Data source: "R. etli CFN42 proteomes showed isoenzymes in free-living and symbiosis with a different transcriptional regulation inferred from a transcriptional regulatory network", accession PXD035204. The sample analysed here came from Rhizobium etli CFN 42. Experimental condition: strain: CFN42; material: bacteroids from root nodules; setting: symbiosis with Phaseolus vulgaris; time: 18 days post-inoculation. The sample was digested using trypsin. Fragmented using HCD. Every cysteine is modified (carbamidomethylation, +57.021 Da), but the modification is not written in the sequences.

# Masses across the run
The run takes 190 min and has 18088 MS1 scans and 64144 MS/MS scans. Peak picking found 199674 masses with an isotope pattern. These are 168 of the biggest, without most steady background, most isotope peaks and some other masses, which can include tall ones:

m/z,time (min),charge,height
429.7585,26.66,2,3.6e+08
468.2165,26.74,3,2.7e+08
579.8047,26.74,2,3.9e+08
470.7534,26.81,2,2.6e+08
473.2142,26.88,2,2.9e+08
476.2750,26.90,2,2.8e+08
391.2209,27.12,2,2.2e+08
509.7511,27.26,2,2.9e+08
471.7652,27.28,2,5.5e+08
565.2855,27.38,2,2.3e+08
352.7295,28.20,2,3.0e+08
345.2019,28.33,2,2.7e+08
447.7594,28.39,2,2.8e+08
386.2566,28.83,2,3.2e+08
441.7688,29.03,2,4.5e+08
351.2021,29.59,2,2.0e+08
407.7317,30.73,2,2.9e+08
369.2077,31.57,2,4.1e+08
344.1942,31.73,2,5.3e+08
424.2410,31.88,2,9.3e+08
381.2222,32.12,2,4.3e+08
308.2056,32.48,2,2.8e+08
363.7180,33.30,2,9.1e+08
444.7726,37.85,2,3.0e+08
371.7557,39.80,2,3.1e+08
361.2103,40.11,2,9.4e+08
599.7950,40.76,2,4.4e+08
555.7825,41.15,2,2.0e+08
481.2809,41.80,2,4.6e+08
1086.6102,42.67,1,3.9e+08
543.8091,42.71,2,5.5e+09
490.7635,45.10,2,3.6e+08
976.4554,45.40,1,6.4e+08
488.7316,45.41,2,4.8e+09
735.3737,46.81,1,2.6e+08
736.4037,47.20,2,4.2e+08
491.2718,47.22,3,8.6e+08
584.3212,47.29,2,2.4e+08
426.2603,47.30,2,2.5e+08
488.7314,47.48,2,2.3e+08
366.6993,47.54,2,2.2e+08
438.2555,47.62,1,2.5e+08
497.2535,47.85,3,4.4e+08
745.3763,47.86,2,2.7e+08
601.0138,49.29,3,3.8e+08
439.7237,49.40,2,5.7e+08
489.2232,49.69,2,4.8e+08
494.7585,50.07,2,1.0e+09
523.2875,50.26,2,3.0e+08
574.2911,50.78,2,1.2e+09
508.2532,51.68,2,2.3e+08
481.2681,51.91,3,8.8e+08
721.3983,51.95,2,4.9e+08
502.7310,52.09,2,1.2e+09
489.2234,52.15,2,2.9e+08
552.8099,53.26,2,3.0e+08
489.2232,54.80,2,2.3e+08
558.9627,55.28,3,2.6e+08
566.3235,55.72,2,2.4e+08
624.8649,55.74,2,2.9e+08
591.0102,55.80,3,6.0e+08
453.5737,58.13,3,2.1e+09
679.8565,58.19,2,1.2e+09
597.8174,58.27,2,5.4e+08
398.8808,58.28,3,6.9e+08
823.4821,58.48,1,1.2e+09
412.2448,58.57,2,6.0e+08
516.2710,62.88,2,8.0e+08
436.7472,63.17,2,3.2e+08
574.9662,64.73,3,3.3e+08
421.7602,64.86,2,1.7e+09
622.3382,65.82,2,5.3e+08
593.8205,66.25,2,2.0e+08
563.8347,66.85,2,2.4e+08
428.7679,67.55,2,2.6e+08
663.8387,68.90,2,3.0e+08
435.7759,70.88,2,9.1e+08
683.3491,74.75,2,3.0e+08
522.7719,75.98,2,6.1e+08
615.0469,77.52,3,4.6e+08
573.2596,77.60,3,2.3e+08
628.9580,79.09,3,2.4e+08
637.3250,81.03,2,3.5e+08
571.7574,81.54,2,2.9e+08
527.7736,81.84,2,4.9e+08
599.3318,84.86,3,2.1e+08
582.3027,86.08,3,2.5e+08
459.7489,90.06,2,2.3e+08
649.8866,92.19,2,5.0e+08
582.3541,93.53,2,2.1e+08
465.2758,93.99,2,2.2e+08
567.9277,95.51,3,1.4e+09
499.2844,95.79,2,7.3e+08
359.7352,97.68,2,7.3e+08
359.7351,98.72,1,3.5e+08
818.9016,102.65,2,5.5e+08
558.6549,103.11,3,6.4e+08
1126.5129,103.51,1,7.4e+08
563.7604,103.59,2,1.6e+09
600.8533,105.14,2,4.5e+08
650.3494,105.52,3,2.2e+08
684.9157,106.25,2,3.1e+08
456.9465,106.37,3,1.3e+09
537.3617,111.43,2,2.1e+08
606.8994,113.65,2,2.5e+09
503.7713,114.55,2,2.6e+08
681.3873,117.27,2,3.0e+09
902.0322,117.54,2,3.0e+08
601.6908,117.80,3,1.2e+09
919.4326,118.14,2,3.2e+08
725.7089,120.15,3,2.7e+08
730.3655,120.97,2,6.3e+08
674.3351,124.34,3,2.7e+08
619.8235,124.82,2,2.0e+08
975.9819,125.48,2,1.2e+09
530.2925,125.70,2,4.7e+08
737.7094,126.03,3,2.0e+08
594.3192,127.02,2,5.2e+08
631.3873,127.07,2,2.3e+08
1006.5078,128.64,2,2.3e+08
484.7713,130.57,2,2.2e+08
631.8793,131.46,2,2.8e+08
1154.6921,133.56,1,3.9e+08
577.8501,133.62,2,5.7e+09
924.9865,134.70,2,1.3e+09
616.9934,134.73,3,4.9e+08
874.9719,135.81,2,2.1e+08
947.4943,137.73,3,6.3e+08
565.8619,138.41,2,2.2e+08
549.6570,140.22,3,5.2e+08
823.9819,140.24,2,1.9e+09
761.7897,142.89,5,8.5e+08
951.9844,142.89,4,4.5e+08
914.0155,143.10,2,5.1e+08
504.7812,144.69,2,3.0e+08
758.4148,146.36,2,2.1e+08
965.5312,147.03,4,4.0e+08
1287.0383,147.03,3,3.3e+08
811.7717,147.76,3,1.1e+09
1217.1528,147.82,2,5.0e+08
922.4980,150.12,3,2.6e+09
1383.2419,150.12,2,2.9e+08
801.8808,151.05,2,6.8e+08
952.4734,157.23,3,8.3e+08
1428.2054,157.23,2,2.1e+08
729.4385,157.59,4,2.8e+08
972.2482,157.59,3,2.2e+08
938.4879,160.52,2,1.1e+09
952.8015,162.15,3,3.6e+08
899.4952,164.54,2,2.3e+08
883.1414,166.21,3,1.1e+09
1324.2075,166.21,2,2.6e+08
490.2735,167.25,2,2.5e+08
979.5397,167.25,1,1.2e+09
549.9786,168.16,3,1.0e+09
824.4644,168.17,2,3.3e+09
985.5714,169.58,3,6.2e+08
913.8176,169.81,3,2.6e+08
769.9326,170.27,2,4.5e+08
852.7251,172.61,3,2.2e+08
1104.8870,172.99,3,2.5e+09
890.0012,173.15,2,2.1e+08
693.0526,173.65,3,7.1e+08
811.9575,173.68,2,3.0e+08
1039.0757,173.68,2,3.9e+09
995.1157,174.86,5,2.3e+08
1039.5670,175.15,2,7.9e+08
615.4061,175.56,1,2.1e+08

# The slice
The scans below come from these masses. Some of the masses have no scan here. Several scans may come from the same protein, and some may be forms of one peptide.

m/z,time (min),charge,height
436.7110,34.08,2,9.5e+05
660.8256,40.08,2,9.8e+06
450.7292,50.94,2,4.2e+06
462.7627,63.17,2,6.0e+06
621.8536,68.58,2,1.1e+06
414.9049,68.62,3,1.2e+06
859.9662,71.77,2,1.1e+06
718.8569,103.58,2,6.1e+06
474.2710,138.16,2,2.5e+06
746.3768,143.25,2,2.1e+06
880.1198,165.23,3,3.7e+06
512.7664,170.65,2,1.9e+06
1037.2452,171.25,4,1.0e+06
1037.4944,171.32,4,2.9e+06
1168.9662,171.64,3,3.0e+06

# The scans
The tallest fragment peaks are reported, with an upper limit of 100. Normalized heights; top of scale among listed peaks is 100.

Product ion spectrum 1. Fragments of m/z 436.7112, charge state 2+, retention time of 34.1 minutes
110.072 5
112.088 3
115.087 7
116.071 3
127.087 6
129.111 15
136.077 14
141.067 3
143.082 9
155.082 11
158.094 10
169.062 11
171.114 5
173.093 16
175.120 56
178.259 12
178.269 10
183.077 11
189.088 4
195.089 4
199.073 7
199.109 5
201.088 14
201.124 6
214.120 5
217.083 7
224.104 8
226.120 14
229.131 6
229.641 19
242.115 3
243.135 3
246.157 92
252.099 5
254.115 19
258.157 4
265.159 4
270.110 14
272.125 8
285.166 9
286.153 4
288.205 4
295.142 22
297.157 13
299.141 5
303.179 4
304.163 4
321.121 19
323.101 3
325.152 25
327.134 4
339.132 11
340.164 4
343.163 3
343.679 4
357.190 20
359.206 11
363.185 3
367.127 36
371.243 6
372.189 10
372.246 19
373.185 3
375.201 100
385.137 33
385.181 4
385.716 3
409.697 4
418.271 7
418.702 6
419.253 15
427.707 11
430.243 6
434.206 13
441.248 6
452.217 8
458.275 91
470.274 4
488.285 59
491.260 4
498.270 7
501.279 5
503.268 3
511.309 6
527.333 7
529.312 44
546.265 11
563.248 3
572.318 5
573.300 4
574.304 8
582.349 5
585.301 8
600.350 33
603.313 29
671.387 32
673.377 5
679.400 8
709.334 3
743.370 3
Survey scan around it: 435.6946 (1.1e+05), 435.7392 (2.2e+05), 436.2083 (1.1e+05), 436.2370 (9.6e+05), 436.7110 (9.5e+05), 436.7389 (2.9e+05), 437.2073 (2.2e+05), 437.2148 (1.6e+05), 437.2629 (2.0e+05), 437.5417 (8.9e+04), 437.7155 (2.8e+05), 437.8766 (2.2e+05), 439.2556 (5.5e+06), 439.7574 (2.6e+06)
Assignments: -
Sequence: no reliable match

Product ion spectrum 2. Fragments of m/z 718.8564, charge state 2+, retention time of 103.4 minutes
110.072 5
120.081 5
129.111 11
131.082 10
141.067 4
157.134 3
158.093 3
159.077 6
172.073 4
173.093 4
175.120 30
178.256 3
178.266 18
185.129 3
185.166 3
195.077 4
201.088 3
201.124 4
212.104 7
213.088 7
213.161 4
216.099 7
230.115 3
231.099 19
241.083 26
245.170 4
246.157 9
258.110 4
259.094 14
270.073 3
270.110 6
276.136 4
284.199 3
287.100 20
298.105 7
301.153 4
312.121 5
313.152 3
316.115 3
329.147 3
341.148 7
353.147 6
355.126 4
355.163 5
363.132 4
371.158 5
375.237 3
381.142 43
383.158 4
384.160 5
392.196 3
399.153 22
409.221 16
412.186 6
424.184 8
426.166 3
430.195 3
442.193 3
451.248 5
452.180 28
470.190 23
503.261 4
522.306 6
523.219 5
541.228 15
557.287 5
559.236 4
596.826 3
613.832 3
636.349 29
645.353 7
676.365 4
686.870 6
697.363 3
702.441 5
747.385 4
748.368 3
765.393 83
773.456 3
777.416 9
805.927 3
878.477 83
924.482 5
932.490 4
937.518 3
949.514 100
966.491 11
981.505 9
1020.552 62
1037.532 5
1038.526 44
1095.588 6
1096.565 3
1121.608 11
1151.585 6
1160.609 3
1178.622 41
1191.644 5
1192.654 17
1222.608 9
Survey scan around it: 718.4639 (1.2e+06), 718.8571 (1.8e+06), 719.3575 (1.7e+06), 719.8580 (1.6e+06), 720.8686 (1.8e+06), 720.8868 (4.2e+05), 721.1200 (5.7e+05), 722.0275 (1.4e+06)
Assignments:
175.12 y1 +R
246.16 y2 +A
409.22 y3 +Y
522.31 y4 +L
636.35 y5 +N
765.39 y6 +E
878.48 y7 +I
949.51 y8 +A
1020.55 y9 +A
1121.61 y10 +T
1178.62 y11 +G
259.09 b2 +EE
316.12 b3 +G
559.24 b6 +TAA
158.09 y1-NH3
392.20 y3-NH3
747.39 y6-H2O
748.37 y6-NH3
932.49 y8-NH3
1160.61 y11-H2O
241.08 b2-H2O
298.11 b3-H2O
399.15 b4-H2O
470.19 b5-H2O
541.23 b6-H2O
231.10 a2
131.08 internal GT-CO
141.07 internal GT-H2O
157.13 internal AI-CO
159.08 internal GT
173.09 internal TA
185.13 internal AI
212.10 internal GTA-H2O
230.12 internal GTA
301.15 internal GTAA
Sequence: EEGTAAIENLYAR - 99%
From: Succinyl-diaminopimelate desuccinylase (dapE, Q2KD47)

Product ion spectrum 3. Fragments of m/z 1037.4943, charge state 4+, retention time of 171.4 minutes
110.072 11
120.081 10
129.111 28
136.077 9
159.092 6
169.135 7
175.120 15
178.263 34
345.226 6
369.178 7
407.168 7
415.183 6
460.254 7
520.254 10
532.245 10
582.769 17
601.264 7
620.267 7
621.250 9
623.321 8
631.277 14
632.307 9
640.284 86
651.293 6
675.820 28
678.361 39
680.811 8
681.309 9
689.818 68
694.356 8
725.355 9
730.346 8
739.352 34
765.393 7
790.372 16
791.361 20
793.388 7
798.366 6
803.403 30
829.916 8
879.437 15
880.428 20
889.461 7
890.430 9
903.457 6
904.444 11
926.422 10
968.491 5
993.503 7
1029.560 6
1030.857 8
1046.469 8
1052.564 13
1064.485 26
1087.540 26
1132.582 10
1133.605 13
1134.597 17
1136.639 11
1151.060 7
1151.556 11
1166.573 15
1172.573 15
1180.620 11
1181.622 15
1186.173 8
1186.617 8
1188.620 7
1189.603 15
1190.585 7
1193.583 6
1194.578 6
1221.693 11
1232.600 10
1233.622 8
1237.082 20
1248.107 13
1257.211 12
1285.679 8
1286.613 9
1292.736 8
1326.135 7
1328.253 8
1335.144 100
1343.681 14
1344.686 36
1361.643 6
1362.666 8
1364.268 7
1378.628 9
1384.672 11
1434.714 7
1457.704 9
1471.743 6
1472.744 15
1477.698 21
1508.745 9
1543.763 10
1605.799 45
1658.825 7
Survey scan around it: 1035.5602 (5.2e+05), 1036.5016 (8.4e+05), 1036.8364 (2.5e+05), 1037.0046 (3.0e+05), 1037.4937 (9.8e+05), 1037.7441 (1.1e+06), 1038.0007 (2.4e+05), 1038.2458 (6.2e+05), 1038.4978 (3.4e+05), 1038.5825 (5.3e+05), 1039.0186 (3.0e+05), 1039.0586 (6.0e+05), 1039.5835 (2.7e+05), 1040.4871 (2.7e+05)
Assignments:
175.12 y1 +R
678.36 y6
793.39 y7 +N[Deamidated]
880.43 y8 +S
993.50 y9 +I
1193.58 y11 +AE
1508.75 y14 +PFA
1605.80 y15 +P
803.40 y15++
1151.06 y21++
1237.08 y23++ +GD
1286.61 y24++ +V
1335.14 y25++ +P
890.43 y25+++
1384.67 y26++ +V
407.17 b4
520.25 b5 +L
651.29 b6 +M
798.37 b7 +F
926.42 b9 +AG
532.25 b10++ +H
582.77 b11++ +T
640.28 b12++ +D
1378.63 b13 +V
689.82 b13++
1477.70 b14 +V
739.35 b14++
1326.14 y25-H2O++
631.28 b12-H2O++
680.81 b13-H2O++
730.35 b14-H2O++
369.18 internal PVGD
415.18 internal N[Deamidated]GEL
110.07 H immonium
120.08 F immonium
159.09 W immonium
681.31 b13-H2O++ M+1
1151.56 y21++ M+1
1194.58 y11 M+1
Sequence: DGPHLMFAGHTDVVPVGDEAAWTHPPFAAEISN[Deamidated]GELFGR with an M+1 precursor - 90%
From: Succinyl-diaminopimelate desuccinylase (dapE, Q2KD47)

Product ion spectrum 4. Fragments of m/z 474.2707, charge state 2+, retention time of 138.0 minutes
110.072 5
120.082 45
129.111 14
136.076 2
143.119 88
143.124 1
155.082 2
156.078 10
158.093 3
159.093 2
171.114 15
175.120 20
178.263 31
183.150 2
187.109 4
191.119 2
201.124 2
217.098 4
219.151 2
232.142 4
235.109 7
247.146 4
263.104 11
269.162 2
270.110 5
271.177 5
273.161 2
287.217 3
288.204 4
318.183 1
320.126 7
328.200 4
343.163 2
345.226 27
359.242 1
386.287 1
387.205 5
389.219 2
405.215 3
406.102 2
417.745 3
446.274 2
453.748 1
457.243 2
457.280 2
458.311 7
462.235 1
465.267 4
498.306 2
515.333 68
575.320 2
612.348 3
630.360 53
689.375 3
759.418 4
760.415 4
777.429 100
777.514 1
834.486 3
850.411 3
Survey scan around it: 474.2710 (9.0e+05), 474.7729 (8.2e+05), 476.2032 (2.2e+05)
Assignments:
175.12 y1 +R
288.20 y2 +I
345.23 y3 +G
458.31 y4 +I
515.33 y5 +G
630.36 y6 +D
777.43 y7 +F
389.22 y7++
171.11 b2 +GI
318.18 b3 +F
158.09 y1-NH3
271.18 y2-NH3
328.20 y3-NH3
498.31 y5-NH3
612.35 y6-H2O
759.42 y7-H2O
143.12 a2
465.27 prec-H2O++
235.11 internal FD-CO
263.10 internal FD
320.13 internal FDG
343.16 internal DGIG
120.08 F immonium
Sequence: GIFDGIGIR - 99%
From: Probable UDP-glucose 4-epimerase protein (RHE_PF00088, Q2JZK5)

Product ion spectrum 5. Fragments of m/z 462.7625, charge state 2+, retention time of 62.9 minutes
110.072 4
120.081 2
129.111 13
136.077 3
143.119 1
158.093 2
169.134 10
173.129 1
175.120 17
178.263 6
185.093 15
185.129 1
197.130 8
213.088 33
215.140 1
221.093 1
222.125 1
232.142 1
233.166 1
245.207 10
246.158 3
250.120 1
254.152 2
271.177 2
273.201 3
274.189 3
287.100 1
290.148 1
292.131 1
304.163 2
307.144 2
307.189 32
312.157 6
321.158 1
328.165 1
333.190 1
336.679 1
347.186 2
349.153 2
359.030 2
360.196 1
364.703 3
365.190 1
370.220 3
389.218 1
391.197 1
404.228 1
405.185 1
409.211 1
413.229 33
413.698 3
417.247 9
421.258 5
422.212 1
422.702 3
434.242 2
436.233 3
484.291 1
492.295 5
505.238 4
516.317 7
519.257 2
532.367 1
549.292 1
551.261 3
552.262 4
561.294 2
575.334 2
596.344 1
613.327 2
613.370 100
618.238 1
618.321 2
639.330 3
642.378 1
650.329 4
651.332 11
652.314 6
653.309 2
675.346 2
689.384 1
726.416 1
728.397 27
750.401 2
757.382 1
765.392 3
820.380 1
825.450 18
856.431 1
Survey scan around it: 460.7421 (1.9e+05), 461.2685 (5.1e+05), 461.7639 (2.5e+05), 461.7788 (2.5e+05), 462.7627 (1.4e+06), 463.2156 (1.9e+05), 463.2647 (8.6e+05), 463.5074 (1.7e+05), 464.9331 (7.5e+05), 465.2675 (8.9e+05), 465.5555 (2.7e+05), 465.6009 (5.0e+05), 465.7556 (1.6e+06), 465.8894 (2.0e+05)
Assignments:
175.12 y1 +R
304.16 y2 +E
417.25 y3 +I
516.32 y4 +V
613.37 y5 +P
307.19 y5++
728.40 y6 +D
364.70 y6++
825.45 y7 +P
413.23 y7++
197.13 b2 +VP
312.16 b3 +D
409.21 b4 +P
750.40 b7 +VIE
158.09 y1-NH3
596.34 y5-NH3
404.23 y7-H2O++
391.20 b4-H2O
169.13 a2
185.09 internal PD-CO
213.09 internal PD
Sequence: VPDPVIER - 99%
From: Probable UDP-glucose 4-epimerase protein (RHE_PF00088, Q2JZK5)

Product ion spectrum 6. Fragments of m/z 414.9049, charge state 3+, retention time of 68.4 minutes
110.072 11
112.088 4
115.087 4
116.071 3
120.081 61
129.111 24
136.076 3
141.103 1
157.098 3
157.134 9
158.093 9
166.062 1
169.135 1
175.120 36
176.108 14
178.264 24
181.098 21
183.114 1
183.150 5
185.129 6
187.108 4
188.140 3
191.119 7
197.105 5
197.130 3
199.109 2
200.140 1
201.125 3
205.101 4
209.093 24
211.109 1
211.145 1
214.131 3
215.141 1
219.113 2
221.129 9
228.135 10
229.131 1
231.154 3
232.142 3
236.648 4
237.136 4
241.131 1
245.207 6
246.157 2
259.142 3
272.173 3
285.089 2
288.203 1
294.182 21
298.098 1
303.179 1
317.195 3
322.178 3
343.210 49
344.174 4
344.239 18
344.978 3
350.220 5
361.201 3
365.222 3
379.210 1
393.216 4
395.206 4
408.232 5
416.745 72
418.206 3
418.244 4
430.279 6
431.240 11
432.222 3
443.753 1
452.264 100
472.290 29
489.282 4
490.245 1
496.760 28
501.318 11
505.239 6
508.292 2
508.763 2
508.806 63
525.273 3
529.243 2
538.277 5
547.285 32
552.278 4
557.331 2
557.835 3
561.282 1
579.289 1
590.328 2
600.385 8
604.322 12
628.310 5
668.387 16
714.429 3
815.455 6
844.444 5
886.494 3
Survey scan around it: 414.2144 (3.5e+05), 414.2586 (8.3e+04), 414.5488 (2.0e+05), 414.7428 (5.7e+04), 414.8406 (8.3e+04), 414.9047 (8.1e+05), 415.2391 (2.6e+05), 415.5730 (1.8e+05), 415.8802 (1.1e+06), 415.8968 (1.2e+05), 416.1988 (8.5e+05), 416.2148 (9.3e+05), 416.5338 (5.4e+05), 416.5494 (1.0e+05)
Assignments:
175.12 y1 +R
472.29 y4 +PVT
236.65 y4++
343.21 y6++ +GR
416.75 y7++ +F
452.26 y8++ +A
508.81 y9++ +L
557.33 y10++ +P
158.09 y1-NH3
259.14 y2-NH3
228.14 y4-NH3++
668.39 y6-NH3
815.46 y7-NH3
408.23 y7-NH3++
886.49 y8-NH3
443.75 y8-NH3++
209.09 b2-H2O
322.18 b3-H2O
393.22 b4-H2O
199.11 a2
157.13 internal LA-CO
169.14 internal PV-CO
183.11 internal VT-H2O
183.15 internal PL-CO
185.13 internal LA
191.12 internal AF-CO
197.13 internal PV
201.13 internal VT
211.15 internal PL
214.13 internal GR
219.11 internal AF
361.20 internal FGR
112.09 R-NH3 immonium
120.08 F immonium
557.84 y10++ M+1
Sequence: EPLAFGRPVTR - 99%
From: Probable UDP-glucose 4-epimerase protein (RHE_PF00088, Q2JZK5)

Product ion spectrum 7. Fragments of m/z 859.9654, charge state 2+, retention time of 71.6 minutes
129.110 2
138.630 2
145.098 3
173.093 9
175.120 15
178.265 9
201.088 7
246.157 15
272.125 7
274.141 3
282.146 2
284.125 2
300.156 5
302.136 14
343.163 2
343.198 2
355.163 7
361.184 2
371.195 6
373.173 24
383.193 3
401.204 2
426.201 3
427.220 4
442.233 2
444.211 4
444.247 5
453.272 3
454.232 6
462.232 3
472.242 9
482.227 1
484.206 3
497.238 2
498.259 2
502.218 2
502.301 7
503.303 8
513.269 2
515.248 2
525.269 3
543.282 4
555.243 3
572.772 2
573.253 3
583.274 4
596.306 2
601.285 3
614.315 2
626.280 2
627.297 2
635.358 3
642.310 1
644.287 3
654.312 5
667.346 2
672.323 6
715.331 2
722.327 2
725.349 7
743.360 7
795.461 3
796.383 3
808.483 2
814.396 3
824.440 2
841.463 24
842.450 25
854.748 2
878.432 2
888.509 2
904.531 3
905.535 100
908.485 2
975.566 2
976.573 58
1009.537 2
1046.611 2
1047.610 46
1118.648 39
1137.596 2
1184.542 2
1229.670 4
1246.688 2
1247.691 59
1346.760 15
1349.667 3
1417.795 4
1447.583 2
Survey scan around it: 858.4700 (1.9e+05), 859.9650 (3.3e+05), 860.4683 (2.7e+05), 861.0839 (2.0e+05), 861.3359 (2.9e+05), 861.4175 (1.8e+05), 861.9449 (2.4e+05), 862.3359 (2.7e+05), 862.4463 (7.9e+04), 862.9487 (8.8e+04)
Assignments: -
Sequence: unknown

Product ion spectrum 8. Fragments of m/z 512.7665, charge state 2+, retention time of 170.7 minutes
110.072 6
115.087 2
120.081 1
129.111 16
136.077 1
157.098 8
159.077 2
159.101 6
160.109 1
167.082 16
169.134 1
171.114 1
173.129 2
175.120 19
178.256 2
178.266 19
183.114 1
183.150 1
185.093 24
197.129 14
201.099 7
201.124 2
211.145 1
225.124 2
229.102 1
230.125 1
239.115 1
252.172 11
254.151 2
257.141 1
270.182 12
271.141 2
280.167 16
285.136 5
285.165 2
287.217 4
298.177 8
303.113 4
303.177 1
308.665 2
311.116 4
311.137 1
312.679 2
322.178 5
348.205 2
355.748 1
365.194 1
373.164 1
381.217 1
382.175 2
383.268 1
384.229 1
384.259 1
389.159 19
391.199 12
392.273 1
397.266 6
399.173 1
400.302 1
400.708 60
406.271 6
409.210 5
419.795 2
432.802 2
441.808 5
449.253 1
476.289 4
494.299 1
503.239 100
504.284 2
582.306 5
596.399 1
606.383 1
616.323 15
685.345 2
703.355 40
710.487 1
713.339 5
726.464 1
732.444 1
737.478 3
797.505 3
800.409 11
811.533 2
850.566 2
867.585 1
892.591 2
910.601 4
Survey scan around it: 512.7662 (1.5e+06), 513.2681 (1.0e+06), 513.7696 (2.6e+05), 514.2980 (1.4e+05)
Assignments: -
Sequence: unidentified

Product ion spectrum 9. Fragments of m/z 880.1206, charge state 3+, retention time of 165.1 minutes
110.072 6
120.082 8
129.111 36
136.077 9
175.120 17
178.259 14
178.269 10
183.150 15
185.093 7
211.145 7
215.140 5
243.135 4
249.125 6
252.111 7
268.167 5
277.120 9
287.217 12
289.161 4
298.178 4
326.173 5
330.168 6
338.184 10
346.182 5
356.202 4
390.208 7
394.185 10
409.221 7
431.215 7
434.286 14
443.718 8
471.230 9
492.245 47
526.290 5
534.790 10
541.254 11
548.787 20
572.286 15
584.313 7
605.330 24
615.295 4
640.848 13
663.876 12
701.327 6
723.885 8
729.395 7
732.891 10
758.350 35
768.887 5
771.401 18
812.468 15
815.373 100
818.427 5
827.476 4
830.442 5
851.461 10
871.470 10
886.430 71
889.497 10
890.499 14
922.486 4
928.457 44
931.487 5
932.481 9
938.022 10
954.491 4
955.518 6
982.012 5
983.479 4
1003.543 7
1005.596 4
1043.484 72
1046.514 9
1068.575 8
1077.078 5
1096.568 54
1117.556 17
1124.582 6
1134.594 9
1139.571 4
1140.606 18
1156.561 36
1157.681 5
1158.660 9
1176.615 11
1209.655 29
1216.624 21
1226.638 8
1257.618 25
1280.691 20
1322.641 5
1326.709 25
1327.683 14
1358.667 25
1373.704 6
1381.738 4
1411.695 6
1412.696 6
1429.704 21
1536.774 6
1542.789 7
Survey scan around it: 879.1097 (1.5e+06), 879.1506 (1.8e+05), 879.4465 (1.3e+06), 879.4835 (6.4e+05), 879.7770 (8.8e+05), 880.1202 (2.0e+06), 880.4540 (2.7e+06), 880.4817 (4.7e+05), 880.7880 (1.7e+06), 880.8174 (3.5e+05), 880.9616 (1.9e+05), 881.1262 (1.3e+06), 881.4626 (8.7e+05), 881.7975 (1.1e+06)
Assignments: -
Sequence: unidentified

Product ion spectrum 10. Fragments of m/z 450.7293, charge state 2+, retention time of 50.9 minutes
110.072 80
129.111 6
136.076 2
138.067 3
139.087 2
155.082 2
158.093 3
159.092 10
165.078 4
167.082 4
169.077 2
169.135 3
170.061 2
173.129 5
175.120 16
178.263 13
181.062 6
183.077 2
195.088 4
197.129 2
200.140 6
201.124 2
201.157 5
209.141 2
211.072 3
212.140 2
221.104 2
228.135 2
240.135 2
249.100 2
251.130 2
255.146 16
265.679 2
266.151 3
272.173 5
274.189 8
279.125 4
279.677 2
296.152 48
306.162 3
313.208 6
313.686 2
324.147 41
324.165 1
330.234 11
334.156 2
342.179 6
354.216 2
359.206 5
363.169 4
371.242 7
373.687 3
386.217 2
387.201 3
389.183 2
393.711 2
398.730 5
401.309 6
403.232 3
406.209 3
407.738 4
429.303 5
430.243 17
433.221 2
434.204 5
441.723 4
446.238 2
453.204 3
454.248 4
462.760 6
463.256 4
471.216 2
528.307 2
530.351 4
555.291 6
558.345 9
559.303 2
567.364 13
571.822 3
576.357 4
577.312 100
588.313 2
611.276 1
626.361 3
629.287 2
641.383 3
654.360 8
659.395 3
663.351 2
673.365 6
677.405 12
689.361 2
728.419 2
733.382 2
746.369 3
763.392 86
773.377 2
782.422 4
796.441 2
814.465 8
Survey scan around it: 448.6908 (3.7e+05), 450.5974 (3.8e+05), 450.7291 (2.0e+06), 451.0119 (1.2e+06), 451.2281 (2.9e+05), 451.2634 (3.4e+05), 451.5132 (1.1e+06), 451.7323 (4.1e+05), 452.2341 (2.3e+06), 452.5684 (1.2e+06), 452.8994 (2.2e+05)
Assignments:
175.12 y1 +R
272.17 y2 +P
359.21 y3 +S
430.24 y4 +A
577.31 y5 +F
763.39 y6 +W
324.15 b2 +HW
471.22 b3 +F
629.29 b5 +AS
158.09 y1-NH3
255.15 y2-NH3
342.18 y3-NH3
559.30 y5-H2O
746.37 y6-NH3
373.69 y6-NH3++
453.20 b3-H2O
611.28 b5-H2O
296.15 a2
441.72 prec-H2O++
306.16 internal WF-CO
334.16 internal WF
110.07 H immonium
159.09 W immonium
Sequence: HWFASPR - 99%
From: Probable UDP-glucose 4-epimerase protein (RHE_PF00088, Q2JZK5)

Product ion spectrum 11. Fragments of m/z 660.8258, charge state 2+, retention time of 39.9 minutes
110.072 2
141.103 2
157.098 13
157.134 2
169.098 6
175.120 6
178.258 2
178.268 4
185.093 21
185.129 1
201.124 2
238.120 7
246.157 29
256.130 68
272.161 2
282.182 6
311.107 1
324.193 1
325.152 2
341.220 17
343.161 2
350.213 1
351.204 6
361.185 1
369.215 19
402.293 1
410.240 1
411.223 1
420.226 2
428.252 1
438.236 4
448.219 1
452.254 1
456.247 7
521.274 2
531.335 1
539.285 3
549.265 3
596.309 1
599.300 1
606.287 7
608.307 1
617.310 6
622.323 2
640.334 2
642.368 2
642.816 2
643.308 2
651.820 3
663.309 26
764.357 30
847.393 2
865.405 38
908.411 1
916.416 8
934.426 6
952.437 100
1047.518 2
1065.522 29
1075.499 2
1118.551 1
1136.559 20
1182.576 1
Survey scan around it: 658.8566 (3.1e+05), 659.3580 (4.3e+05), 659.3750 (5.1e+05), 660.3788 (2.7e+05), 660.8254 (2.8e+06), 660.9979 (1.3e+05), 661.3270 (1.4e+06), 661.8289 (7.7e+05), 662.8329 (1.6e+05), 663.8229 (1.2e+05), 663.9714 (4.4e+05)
Assignments:
175.12 y1 +R
246.16 y2 +A
361.19 y3 +D
448.22 y4 +S
549.27 y5 +T
606.29 y6 +G
663.31 y7 +G
764.36 y8 +T
865.41 y9 +T
952.44 y10 +S
1065.52 y11 +L
1136.56 y12 +A
617.31 y13++ +P
185.09 b2 +SP
256.13 b3 +A
369.22 b4 +L
456.25 b5 +S
1075.50 b12
847.39 y9-H2O
934.43 y10-H2O
1047.52 y11-H2O
1118.55 y12-H2O
608.31 y13-H2O++
238.12 b3-H2O
351.20 b4-H2O
438.24 b5-H2O
539.29 b6-H2O
640.33 b7-H2O
157.10 a2
341.22 a4
428.25 a5
651.82 prec-H2O++
141.10 internal PA-CO
157.13 internal AL-CO
169.10 internal PA
185.13 internal AL
201.12 internal LS
272.16 internal ALS
282.18 internal PAL
Sequence: SPALSTTGGTSDAR - 99%
From: Succinyl-diaminopimelate desuccinylase (dapE, Q2KD47)

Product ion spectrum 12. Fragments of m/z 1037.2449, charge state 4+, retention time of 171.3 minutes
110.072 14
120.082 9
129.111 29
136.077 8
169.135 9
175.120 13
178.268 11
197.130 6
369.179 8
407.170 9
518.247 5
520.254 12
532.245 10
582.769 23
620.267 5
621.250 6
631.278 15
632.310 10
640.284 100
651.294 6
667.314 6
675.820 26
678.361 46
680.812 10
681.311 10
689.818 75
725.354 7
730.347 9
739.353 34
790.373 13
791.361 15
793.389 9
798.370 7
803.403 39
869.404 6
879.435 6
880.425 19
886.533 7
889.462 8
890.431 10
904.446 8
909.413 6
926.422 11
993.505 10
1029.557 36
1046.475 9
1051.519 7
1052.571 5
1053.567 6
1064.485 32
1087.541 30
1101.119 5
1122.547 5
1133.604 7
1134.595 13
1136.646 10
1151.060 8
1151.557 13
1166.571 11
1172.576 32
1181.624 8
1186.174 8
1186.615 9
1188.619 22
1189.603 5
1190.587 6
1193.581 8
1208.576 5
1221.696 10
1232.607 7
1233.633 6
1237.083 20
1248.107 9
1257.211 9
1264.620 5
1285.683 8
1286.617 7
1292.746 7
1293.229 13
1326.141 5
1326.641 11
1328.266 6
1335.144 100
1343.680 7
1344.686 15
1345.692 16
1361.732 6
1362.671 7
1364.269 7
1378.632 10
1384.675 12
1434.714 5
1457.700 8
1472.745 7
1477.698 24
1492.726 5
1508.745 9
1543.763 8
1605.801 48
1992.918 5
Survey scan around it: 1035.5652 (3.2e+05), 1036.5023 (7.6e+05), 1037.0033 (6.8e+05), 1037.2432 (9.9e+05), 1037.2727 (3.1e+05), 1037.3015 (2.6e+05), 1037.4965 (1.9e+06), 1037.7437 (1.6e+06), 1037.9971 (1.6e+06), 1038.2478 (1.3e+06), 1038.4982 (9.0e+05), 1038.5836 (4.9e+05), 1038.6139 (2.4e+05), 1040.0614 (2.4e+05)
Assignments:
175.12 y1 +R
678.36 y6
793.39 y7 +N[Deamidated]
880.43 y8 +S
993.51 y9 +I
1122.55 y10 +E
1193.58 y11 +A
1264.62 y12 +A
1508.75 y14 +PF
1605.80 y15 +P
803.40 y15++
1151.06 y21++
1208.58 y22++ +D
1237.08 y23++ +G
1286.62 y24++ +V
1335.14 y25++ +P
890.43 y25+++
1384.68 y26++ +V
407.17 b4
520.25 b5 +L
651.29 b6 +M
798.37 b7 +F
869.40 b8 +A
926.42 b9 +G
532.25 b10++ +H
582.77 b11++ +T
640.28 b12++ +D
1378.63 b13 +V
689.82 b13++
1477.70 b14 +V
739.35 b14++
1326.14 y25-H2O++
1326.64 y25-NH3++
631.28 b12-H2O++
680.81 b13-H2O++
730.35 b14-H2O++
169.14 internal VP-CO
197.13 internal VP
369.18 internal PVGD
110.07 H immonium
120.08 F immonium
681.31 b13-H2O++ M+1
1151.56 y21++ M+1
Sequence: DGPHLMFAGHTDVVPVGDEAAWTHPPFAAEISN[Deamidated]GELFGR - 99%
From: Succinyl-diaminopimelate desuccinylase (dapE, Q2KD47)

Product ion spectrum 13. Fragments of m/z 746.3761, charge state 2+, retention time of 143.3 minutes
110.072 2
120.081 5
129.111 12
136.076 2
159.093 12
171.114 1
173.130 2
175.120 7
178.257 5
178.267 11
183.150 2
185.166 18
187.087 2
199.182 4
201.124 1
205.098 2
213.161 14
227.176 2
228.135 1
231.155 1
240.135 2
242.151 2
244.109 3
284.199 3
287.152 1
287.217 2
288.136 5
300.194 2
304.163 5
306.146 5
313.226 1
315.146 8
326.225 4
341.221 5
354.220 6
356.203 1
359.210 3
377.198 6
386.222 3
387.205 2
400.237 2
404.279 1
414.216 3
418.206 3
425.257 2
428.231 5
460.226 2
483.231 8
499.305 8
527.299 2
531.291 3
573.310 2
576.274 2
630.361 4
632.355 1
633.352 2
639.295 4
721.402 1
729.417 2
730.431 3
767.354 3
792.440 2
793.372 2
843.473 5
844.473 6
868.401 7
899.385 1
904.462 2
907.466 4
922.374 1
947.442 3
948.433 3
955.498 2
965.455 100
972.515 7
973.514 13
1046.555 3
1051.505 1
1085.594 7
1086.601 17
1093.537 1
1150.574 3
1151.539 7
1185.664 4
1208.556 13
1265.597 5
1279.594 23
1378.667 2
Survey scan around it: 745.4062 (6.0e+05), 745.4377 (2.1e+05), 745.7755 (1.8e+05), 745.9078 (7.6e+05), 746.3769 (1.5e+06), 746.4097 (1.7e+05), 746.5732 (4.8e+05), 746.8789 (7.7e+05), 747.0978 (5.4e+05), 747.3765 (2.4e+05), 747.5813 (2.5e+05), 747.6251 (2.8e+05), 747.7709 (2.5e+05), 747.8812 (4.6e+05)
Assignments:
175.12 y1 +R
377.20 y3 +AM
639.30 y5 +FD
767.35 y6 +Q
868.40 y7 +T
965.46 y8 +P
483.23 y8++
1151.54 y9 +W
576.27 y9++
1208.56 y10 +G
1279.59 y11 +A
1378.67 y12 +V
213.16 b2 +IV
284.20 b3 +A
341.22 b4 +G
527.30 b5 +W
947.44 y8-H2O
948.43 y8-NH3
185.17 a2
313.23 a4
499.31 a5
171.11 internal VA
228.14 internal VAG
244.11 internal GW
315.15 internal AGW
414.22 internal VAGW
120.08 F immonium
159.09 W immonium
Sequence: IVAGWPTQFDAMR - 99%
From: Probable UDP-glucose 4-epimerase protein (RHE_PF00088, Q2JZK5)

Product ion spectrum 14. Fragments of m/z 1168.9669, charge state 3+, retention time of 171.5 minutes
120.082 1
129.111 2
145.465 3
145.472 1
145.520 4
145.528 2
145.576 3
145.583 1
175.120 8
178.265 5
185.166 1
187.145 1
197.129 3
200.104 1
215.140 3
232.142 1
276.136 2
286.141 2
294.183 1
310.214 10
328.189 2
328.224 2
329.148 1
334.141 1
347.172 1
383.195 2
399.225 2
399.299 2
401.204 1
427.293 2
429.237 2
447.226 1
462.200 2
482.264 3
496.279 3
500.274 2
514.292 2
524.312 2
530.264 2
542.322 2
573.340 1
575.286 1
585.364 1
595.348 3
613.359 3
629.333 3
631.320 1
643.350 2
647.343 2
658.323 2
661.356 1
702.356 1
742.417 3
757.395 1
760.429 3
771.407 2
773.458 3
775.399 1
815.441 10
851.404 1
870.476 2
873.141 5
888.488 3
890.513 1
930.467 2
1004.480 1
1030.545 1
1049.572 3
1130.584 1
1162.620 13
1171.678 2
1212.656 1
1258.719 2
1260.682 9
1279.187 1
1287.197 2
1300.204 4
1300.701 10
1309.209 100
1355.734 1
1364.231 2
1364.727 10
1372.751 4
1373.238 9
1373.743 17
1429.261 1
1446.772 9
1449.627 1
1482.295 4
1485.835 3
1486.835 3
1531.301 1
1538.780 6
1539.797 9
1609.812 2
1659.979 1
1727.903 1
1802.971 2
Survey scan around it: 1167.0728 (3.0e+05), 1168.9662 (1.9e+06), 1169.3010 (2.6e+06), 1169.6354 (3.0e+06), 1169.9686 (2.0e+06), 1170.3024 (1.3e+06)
Assignments:
175.12 y1 +R
145.58 y2++ +D
631.32 y7
702.36 y8 +A
815.44 y9 +L
930.47 y10 +D
1130.58 y12 +TV
1727.90 y18
1049.57 y21++ +TLR
1162.62 y23++ +PE
1260.68 y25++ +PV
1309.21 y26++ +P
1373.24 y27++ +Q
1446.77 y28++ +F
1482.30 y29++ +A
1539.80 y30++ +D
215.14 b2 +LT
328.22 b3 +L
427.29 b4 +V
542.32 b5 +D
613.36 b6 +A
760.43 b7 +F
888.49 b8 +Q
757.40 y16-H2O++
1300.20 y26-H2O++
1300.70 y26-NH3++
1364.23 y27-H2O++
1364.73 y27-NH3++
1531.30 y30-NH3++
197.13 b2-H2O
310.21 b3-H2O
524.31 b5-H2O
595.35 b6-H2O
742.42 b7-H2O
870.48 b8-H2O
187.15 a2
399.30 a4
585.36 a6
200.10 internal AAG
276.14 internal FQ
286.14 internal VDA
294.18 internal PPV
328.19 internal LVD
334.14 internal DAF
347.17 internal AFQ
399.23 internal LVDA
429.24 internal TLVD
462.20 internal DAFQ
120.08 F immonium
1373.74 y27++ M+1
Sequence: LTLVDAFQPPVPETLRPVATTQTVDLAAAGAADR - 99%
From: Probable UDP-glucose 4-epimerase protein (RHE_PF00088, Q2JZK5)

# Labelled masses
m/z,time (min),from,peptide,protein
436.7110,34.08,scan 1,unlabelled,-
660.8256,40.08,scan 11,SPALSTTGGTSDAR,dapE
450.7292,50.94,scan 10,HWFASPR,Probable UDP-glucose 4-epimerase protein (Q2JZK5)
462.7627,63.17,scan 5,VPDPVIER,Probable UDP-glucose 4-epimerase protein (Q2JZK5)
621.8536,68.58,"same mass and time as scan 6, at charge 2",EPLAFGRPVTR,Probable UDP-glucose 4-epimerase protein (Q2JZK5)
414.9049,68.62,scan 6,EPLAFGRPVTR,Probable UDP-glucose 4-epimerase protein (Q2JZK5)
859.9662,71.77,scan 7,unlabelled,-
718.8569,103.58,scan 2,EEGTAAIENLYAR,dapE
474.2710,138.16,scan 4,GIFDGIGIR,Probable UDP-glucose 4-epimerase protein (Q2JZK5)
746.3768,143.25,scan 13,IVAGWPTQFDAMR,Probable UDP-glucose 4-epimerase protein (Q2JZK5)
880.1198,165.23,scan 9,unlabelled,-
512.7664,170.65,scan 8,unlabelled,-
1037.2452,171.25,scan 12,DGPHLMFAGHTDVVPVGDEAAWTHPPFAAEISN[Deamidated]GELFGR,dapE
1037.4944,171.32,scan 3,DGPHLMFAGHTDVVPVGDEAAWTHPPFAAEISN[Deamidated]GELFGR with an M+1 precursor,dapE
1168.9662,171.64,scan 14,LTLVDAFQPPVPETLRPVATTQTVDLAAAGAADR,Probable UDP-glucose 4-epimerase protein (Q2JZK5)

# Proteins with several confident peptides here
- Scans 2, 3, 11 and 12: 3 peptides of Succinyl-diaminopimelate desuccinylase (dapE, Q2KD47). These scans cover residues 48-60, 64-102 and 334-347 of its 397 residues.
- Scans 4, 5, 6, 10, 13 and 14: 6 peptides of Probable UDP-glucose 4-epimerase protein (RHE_PF00088, Q2JZK5). These scans cover residues 13-57, 159-167, 209-215 and 269-289 of its 318 residues.